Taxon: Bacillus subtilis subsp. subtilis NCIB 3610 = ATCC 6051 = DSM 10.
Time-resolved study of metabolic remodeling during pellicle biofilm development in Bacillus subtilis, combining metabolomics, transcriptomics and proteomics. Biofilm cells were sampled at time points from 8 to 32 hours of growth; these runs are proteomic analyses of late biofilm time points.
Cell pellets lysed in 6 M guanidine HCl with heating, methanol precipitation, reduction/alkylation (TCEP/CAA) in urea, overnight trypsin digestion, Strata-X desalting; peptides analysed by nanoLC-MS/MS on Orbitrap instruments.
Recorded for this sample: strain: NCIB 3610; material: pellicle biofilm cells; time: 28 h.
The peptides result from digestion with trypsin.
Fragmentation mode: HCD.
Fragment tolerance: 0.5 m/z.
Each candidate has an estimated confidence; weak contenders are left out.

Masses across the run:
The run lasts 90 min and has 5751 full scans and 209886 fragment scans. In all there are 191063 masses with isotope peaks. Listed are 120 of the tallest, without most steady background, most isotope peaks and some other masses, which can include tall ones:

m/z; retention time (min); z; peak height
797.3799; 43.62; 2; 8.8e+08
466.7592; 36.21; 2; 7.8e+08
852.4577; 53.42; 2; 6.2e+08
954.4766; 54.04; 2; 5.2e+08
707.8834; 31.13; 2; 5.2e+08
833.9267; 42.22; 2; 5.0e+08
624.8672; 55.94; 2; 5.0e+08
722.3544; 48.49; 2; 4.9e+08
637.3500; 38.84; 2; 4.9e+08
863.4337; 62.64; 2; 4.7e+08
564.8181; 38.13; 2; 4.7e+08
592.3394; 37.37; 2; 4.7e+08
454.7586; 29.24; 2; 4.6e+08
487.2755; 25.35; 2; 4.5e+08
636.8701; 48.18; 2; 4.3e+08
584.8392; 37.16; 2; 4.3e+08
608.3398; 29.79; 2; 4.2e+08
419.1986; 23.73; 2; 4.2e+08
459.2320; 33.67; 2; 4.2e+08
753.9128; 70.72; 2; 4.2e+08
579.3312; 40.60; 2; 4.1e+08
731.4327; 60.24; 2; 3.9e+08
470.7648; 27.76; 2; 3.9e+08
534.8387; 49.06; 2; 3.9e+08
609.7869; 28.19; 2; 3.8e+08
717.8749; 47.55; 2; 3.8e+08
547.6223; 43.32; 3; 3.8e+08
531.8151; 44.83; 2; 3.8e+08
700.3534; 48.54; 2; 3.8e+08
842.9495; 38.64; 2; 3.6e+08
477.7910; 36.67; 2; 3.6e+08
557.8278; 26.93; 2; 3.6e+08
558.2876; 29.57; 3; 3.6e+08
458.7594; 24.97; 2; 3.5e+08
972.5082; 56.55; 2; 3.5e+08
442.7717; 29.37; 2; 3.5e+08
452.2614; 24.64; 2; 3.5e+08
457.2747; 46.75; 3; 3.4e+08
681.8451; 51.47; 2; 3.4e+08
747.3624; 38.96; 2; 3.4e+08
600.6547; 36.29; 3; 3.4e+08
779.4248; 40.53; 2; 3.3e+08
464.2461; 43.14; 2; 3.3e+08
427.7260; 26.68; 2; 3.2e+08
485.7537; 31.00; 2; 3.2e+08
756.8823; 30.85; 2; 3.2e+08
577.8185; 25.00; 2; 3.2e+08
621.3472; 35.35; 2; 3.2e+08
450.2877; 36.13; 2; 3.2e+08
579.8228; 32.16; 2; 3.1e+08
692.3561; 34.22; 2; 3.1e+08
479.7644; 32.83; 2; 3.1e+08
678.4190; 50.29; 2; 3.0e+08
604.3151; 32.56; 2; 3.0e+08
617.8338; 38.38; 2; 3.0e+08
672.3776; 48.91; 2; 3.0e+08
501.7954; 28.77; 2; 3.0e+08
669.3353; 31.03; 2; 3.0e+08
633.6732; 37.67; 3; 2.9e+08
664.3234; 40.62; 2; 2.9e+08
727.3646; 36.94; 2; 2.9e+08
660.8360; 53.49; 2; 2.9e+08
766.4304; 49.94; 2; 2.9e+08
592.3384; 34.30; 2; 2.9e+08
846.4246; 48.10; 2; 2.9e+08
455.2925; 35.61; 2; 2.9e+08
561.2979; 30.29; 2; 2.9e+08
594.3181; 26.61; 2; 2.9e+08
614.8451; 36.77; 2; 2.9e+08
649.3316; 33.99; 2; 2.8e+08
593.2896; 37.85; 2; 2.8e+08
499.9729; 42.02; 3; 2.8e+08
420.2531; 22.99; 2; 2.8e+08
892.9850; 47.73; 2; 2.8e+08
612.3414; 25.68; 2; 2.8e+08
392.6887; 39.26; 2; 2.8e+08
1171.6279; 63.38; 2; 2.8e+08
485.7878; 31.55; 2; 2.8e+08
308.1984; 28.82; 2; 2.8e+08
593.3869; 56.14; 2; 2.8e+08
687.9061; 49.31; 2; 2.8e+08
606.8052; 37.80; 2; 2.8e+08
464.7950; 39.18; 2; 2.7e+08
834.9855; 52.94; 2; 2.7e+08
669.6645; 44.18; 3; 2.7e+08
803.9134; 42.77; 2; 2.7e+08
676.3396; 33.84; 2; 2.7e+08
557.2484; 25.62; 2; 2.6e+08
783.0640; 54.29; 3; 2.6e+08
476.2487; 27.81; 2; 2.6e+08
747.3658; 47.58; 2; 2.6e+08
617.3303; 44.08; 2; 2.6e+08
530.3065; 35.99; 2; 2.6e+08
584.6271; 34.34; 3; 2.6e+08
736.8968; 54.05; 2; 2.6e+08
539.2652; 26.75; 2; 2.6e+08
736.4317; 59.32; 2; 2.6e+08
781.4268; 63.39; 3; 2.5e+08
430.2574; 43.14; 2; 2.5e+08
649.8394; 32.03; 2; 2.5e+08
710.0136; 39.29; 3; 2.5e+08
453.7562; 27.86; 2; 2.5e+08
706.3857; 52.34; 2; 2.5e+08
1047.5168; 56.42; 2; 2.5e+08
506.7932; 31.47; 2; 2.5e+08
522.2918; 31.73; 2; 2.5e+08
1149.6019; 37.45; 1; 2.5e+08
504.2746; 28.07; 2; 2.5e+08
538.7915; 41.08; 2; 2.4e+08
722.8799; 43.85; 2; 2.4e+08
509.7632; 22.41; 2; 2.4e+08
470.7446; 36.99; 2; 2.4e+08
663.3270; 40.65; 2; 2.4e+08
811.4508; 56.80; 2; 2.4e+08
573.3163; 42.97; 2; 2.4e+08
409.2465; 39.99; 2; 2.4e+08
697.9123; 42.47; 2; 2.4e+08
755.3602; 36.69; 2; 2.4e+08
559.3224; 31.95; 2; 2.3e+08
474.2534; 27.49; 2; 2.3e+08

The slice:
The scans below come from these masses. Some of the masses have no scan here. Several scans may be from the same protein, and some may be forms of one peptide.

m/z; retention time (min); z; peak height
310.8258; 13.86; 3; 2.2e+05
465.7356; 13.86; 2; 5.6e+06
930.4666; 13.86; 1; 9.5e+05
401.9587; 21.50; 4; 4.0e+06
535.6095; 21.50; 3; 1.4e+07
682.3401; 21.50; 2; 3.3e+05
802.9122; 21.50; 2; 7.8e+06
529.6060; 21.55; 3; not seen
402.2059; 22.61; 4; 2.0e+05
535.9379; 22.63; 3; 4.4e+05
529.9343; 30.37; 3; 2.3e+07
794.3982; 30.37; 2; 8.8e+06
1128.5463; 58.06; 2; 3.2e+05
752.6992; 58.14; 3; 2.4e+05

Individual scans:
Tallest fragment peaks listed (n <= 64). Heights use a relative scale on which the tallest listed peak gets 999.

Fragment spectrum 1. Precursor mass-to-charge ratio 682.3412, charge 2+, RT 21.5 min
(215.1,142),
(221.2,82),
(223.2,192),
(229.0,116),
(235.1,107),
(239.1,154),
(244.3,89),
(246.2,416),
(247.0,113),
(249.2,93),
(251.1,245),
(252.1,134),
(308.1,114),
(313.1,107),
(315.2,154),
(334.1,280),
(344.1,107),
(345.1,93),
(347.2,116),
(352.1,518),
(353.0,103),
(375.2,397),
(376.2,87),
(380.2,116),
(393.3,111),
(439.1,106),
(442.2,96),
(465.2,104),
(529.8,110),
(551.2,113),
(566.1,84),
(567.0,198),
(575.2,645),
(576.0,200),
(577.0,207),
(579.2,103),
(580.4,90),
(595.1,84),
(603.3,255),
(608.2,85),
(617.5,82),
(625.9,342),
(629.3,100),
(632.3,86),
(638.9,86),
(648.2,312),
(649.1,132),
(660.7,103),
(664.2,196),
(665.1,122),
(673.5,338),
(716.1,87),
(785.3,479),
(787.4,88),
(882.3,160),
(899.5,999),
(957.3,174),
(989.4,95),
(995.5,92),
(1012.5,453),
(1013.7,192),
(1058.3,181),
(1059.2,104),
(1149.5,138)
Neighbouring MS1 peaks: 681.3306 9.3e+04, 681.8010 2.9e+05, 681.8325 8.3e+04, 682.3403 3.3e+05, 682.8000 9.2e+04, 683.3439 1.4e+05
Labelled peaks:
899.5	y(8)
575.2	y(10)^2
352.1	b(3)
785.3	y(7)
1012.5	y(9)
246.2	y(2)
375.2	y(3)
625.9	y(11)^2
673.5	prec-H2O^2
648.2	y(6)
334.1	b(3)-H2O
882.3	y(8)-NH3
215.1	b(2)
1149.5	y(10)
649.1	y(6) 13C
393.3	y(7)^2
465.2	b(4)
353.0	b(3) 13C
579.2	b(5)
989.4	b(9)
787.4	b(7)
376.2	y(3) 13C
Shortlist: {"ITHLNHASDEAR": "99%"}
Protein: Uncharacterized methyltransferase YcgJ (ycgJ, O31474)

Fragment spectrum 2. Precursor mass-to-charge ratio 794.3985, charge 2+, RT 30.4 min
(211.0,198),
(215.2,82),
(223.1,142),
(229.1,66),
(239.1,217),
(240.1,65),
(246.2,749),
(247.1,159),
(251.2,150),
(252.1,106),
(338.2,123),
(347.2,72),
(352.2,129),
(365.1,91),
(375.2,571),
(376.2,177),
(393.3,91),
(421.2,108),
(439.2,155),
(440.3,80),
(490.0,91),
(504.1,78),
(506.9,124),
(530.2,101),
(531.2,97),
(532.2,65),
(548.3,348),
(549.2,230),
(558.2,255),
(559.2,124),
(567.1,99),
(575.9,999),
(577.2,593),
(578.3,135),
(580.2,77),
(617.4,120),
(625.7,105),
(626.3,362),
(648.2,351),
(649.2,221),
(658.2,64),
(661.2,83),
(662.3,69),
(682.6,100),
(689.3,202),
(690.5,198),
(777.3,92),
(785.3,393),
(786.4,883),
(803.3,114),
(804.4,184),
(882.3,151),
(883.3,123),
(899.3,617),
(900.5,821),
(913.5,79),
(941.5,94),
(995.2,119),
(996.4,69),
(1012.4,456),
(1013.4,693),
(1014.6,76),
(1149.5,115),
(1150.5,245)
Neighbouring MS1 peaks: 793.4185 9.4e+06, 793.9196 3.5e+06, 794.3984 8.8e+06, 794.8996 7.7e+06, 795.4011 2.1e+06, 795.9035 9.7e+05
Compared with scan 1, this peptide measures about 224.11 Da heavier. Recurring here: scan 1's y(2), y(3), y(6), y(8), y(9), y(10) and y(11)^2. Moved by the same mass: scan 1's b(2) to 439.2 (b(4) here), b(4) to 689.3 (b(6) here), b(5) to 803.3 (b(7) here).
Labelled peaks:
246.2	y(2)
899.3	y(8)
577.2	y(5)
375.2	y(3)
1012.4	y(9)
648.2	y(6)
548.3	a(5)
558.2	b(5)-H2O
689.3	b(6)
376.2	y(3) 13C
439.2	b(4)
882.3	y(8)-NH3
578.3	y(5) 13C
506.9	y(9)^2
338.2	b(3)
1149.5	y(10)
803.3	b(7)
421.2	b(4)-H2O
625.7	y(11)^2
393.3	y(7)^2 or b(7)-H2O^2
490.0	y(4)
229.1	y(2)-NH3
Shortlist: {"[-17.0265]-QIITHLNHASDEAR": "99%"}
Protein: Uncharacterized methyltransferase YcgJ (ycgJ, O31474)

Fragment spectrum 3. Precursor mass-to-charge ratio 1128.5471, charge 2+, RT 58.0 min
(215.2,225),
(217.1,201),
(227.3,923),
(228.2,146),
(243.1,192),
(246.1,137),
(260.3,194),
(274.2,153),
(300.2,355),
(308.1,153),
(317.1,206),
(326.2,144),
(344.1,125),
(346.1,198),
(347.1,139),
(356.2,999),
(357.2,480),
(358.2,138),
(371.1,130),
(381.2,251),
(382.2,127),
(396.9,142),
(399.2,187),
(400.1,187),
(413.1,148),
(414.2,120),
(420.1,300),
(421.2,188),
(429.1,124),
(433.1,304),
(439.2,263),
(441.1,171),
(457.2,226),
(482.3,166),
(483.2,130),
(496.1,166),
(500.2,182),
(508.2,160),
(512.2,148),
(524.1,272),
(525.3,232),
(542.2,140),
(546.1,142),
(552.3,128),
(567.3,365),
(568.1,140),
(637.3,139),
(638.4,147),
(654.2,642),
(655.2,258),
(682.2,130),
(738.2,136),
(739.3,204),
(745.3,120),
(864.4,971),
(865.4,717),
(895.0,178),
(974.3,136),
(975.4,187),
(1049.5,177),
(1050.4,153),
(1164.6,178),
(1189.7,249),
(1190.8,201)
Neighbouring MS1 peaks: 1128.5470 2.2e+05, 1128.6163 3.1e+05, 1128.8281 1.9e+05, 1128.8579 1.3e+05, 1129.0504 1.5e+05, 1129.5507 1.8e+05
Labelled peaks:
864.4	y(7)
654.2	y(5)
567.3	y(4)
420.1	y(3)
524.1	b(4)
655.2	y(5) 13C
217.1	b(2)
346.1	b(3)-H2O
260.3	y(2)
243.1	y(2)-NH3
975.4	y(8)-NH3
1049.5	y(9)
496.1	a(4)
568.1	y(4) 13C
637.3	b(5)
738.2	b(6)
Shortlist: {"DTFC[+57.0215]ITLNQNGQPISFC[+57.0215]LK": "99%"}
Protein: Uncharacterized methyltransferase YcgJ (ycgJ, O31474)

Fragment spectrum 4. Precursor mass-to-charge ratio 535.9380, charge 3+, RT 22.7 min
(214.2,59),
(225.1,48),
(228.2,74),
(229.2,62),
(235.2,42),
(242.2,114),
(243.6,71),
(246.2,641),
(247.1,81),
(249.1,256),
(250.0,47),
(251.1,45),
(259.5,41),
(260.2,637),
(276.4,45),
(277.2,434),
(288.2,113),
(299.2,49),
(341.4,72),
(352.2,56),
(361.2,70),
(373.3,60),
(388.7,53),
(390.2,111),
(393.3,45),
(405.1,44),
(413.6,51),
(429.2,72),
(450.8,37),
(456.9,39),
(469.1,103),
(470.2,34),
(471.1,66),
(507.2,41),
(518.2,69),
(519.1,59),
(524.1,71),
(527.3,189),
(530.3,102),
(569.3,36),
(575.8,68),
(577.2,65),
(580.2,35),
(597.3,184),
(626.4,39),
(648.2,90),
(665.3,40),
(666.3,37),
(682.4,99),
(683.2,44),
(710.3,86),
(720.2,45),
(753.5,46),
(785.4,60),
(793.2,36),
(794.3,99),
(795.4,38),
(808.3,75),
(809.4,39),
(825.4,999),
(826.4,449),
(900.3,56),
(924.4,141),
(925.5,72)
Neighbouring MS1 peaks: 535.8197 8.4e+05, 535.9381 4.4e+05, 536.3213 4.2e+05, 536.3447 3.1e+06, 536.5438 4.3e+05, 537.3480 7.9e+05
Relative to scan 2, the neutral mass is about 18.01 Da heavier. Shared peaks include that scan's y(2), y(5) and y(6).
Labelled peaks:
246.2	y(2)
242.2	b(2)
530.3	prec-H2O^3
648.2	y(6)
575.8	y(10)^2
577.2	y(5)
785.4	y(7)
214.2	a(2)
900.3	y(8)
393.3	y(7)^2
626.4	y(11)^2
450.8	y(8)^2
Shortlist: {"QIITHLN[+0.9840]HASDEAR": "98%"}
Protein: Uncharacterized methyltransferase YcgJ (ycgJ, O31474)

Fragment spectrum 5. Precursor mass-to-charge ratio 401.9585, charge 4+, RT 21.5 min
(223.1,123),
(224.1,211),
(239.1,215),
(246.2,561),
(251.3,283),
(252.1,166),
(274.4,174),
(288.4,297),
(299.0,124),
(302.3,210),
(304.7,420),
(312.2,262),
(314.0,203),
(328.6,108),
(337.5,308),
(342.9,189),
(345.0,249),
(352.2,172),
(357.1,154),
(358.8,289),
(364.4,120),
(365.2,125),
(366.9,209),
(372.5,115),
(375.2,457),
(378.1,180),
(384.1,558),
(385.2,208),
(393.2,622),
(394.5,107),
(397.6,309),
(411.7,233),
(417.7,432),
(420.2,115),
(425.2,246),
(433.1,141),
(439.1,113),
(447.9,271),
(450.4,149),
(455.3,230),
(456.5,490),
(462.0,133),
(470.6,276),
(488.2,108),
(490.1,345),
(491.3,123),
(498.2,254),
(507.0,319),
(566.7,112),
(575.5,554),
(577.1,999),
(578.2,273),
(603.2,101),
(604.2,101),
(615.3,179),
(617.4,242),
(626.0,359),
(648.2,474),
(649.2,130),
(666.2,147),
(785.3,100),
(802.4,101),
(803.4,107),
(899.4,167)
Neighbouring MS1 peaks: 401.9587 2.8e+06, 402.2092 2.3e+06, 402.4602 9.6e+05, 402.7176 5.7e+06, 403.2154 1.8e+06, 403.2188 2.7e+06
Relative to scan 4, this peptide measures about 0.99 Da lighter. Recurring here: that scan's y(2), y(5), y(6), y(7), y(7)^2, y(8)^2, y(10)^2 and y(11)^2.
Labelled peaks:
577.1	y(5)
393.2	y(7)^2
246.2	y(2)
384.1	y(10)^3
575.5	y(10)^2
648.2	y(6)
375.2	y(3)
417.7	y(11)^3
626.0	y(11)^2
490.1	y(4)
507.0	y(9)^2
397.6	prec-H2O^4
578.2	y(5) 13C
224.1	b(2)-H2O
899.4	y(8)
357.1	y(3)-H2O
450.4	y(8)^2
649.2	y(6) 13C
785.3	y(7)
Shortlist: {"QIITHLNHASDEAR": "99%"}
Protein: Uncharacterized methyltransferase YcgJ (ycgJ, O31474)

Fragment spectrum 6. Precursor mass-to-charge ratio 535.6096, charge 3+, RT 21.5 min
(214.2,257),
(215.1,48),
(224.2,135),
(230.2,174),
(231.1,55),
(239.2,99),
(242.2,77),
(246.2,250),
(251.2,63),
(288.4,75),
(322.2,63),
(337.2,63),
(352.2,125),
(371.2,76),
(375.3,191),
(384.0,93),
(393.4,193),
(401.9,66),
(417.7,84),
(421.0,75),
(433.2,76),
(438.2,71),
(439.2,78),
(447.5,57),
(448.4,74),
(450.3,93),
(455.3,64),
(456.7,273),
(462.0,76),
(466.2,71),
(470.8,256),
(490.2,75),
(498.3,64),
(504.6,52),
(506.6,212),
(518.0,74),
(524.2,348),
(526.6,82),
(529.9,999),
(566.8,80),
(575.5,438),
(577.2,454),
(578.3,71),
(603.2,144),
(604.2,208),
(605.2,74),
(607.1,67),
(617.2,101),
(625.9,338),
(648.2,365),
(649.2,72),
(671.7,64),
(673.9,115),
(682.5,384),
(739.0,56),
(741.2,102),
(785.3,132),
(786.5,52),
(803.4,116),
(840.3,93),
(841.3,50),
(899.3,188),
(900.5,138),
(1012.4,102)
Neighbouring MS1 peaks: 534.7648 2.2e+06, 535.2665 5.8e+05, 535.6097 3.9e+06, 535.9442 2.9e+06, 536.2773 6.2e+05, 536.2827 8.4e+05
The same neutral mass as scan 5, in a different charge state and at about the same time. The peaks in common include that scan's y(7), y(7)^2, y(8), y(8)^2, y(9)^2, y(10)^2, y(11)^2 and y(11)^3.
Labelled peaks:
529.9	prec-H2O^3
577.2	y(5)
575.5	y(10)^2
682.5	y(12)^2
648.2	y(6)
625.9	y(11)^2
214.2	a(2)
246.2	y(2)
506.6	y(9)^2
393.4	y(7)^2
375.3	y(3)
899.3	y(8)
900.5	y(8) 13C
224.2	b(2)-H2O
785.3	y(7)
1012.4	y(9)
450.3	y(8)^2
384.0	y(10)^3 or y(7)-H2O^2
417.7	y(11)^3
439.2	b(4)-NH3
242.2	b(2)
490.2	y(4)
649.2	y(6) 13C
438.2	b(4)-H2O
578.3	y(5) 13C
337.2	b(3)-H2O
739.0	y(13)^2
Shortlist: {"QIITHLNHASDEAR": "99%"}
Protein: Uncharacterized methyltransferase YcgJ (ycgJ, O31474)

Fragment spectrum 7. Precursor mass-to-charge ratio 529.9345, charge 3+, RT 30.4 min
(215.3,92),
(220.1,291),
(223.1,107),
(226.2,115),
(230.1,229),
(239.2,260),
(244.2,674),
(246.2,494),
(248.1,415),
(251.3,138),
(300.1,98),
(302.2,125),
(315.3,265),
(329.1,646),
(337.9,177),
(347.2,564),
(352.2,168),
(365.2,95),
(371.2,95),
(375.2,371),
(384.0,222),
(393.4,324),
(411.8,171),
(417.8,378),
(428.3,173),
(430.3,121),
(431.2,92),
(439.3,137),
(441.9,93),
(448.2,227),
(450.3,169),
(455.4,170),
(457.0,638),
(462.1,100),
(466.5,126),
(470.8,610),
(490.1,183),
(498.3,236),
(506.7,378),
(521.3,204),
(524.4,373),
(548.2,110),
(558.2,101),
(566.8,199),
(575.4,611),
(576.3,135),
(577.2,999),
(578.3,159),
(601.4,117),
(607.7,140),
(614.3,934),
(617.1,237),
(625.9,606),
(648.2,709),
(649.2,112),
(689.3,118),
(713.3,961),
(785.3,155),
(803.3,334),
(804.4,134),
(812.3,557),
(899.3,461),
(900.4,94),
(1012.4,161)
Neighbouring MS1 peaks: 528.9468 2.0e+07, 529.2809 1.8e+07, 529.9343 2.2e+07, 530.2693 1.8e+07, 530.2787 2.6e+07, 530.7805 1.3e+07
Same neutral mass as scan 2, in a different charge state and at about the same time. Shared peaks include scan 2's y(2), y(3), y(4), y(5), y(6), y(8), y(9) and y(11)^2.
Labelled peaks:
577.2	y(5)
648.2	y(6)
575.4	y(10)^2
470.8	b(8)^2
625.9	y(11)^2
246.2	y(2)
899.3	y(8)
506.7	y(9)^2 or b(9)^2
417.8	y(11)^3
375.2	y(3)
803.3	b(7)
393.4	y(7)^2
490.1	y(4)
450.3	y(8)^2
1012.4	y(9)
578.3	y(5) 13C
785.3	y(7)
607.7	b(11)^2
439.3	b(4)
804.4	b(7) 13C
689.3	b(6)
649.2	y(6) 13C
558.2	b(5)-H2O
900.4	y(8) 13C
Shortlist: {"[-17.0265]-QIITHLNHASDEAR": "99%"}
Protein: Uncharacterized methyltransferase YcgJ (ycgJ, O31474)

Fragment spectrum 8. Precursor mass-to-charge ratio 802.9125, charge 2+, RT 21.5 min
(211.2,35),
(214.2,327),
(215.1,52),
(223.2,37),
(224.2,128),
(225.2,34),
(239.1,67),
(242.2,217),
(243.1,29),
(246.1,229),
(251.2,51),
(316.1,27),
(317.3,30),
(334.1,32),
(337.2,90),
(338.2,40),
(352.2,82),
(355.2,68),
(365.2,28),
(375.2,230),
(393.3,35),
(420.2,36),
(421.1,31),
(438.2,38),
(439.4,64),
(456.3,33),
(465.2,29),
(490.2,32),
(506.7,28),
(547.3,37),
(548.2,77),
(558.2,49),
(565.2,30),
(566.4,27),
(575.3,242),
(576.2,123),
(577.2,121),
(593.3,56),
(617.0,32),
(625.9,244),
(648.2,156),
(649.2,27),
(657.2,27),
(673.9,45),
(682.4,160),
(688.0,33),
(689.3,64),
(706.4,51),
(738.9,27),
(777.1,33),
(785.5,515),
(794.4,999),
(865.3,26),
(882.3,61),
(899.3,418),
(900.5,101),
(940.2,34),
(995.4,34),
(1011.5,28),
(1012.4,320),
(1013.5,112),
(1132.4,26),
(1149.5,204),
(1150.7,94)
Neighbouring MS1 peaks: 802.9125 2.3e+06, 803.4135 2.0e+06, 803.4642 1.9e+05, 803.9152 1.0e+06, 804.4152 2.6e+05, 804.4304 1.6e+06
The same neutral mass as scan 6, at another charge and at about the same time. Recurring here: scan 6's y(7), y(7)^2, y(8), y(9), y(9)^2, y(11)^2, y(12)^2 and y(13)^2.
Labelled peaks:
794.4	prec-H2O^2
785.5	y(7)
899.3	y(8)
214.2	a(2)
1012.4	y(9)
625.9	y(11)^2
575.3	b(5)-H2O or y(10)^2
375.2	y(3)
246.1	y(2)
242.2	b(2)
1149.5	y(10)
682.4	y(12)^2
648.2	y(6)
224.2	b(2)-H2O
1013.5	y(9) 13C
900.5	y(8) 13C
1150.7	y(10) 13C
337.2	b(3)-H2O
355.2	b(3)
439.4	b(4)-NH3
882.3	y(8)-NH3
593.3	b(5)
706.4	b(6)
393.3	y(7)^2
995.4	y(9)-NH3
456.3	b(4)
490.2	y(4)
1011.5	b(9)-NH3
506.7	y(9)^2
649.2	y(6) 13C
738.9	y(13)^2
Shortlist: {"QIITHLNHASDEAR": "99%"}
Protein: Uncharacterized methyltransferase YcgJ (ycgJ, O31474)

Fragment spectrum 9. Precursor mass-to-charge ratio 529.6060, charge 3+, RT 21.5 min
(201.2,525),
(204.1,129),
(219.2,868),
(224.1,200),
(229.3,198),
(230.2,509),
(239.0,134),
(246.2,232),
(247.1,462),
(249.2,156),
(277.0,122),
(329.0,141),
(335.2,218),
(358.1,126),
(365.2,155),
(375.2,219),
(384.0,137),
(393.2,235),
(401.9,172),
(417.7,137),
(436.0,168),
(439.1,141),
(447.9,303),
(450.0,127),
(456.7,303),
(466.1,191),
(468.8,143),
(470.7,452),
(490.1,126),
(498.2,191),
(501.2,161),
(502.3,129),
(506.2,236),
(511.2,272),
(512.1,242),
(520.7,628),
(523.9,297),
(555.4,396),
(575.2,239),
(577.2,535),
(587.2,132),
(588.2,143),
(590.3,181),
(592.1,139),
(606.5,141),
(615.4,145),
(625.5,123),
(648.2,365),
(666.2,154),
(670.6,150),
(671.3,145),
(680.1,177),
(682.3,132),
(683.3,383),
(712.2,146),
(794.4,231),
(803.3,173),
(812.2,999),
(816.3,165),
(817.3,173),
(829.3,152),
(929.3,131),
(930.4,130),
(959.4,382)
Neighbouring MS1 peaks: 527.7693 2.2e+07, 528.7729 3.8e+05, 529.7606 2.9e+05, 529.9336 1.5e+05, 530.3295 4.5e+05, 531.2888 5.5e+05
Labelled peaks: no assignments
Shortlist: unknown

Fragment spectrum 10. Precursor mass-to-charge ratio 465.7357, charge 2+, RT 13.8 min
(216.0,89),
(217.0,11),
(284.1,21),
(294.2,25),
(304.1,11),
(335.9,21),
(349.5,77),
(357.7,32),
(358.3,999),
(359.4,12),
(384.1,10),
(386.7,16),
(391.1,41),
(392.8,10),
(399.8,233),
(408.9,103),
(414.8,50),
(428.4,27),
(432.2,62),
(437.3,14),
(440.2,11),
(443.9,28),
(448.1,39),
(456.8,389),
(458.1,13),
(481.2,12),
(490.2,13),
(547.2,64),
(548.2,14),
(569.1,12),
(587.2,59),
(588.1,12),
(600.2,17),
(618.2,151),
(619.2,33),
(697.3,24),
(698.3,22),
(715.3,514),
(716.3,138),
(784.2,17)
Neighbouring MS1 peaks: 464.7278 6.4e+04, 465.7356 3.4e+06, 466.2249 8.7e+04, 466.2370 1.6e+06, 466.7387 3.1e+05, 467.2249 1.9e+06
Labelled peaks:
358.3	y(6)^2
715.3	y(6)
456.8	prec-H2O^2
399.8	y(7)-H2O^2
618.2	y(5)
716.3	y(6) 13C
408.9	y(7)^2
216.0	b(3)
547.2	y(4)
432.2	y(3)
619.2	y(5) 13C
697.3	y(6)-H2O
548.2	y(4) 13C
384.1	b(5)
Shortlist: {"GGTPADREK": "99%"}
Protein: Uncharacterized methyltransferase YcgJ (ycgJ, O31474)

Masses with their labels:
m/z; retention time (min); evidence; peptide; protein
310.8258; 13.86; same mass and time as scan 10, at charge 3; GGTPADREK; ycgJ
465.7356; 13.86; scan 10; GGTPADREK; ycgJ
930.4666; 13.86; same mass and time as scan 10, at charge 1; GGTPADREK; ycgJ
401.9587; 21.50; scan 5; QIITHLNHASDEAR; ycgJ
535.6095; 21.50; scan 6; QIITHLNHASDEAR; ycgJ
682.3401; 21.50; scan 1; ITHLNHASDEAR; ycgJ
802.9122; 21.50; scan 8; QIITHLNHASDEAR; ycgJ
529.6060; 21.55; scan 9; not assigned; -
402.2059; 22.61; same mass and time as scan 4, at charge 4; QIITHLN[+0.9840]HASDEAR; ycgJ
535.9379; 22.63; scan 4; QIITHLN[+0.9840]HASDEAR; ycgJ
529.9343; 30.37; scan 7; [-17.0265]-QIITHLNHASDEAR; ycgJ
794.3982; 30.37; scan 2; [-17.0265]-QIITHLNHASDEAR; ycgJ
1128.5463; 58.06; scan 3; DTFC[+57.0215]ITLNQNGQPISFC[+57.0215]LK; ycgJ
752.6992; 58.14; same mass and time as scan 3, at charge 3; DTFC[+57.0215]ITLNQNGQPISFC[+57.0215]LK; ycgJ

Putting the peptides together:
- Scans 1, 2, 3, 4, 5, 6, 7, 8 and 10: 4 peptides of Uncharacterized methyltransferase YcgJ (ycgJ, O31474). These scans cover residues 203-244 of its 253 residues.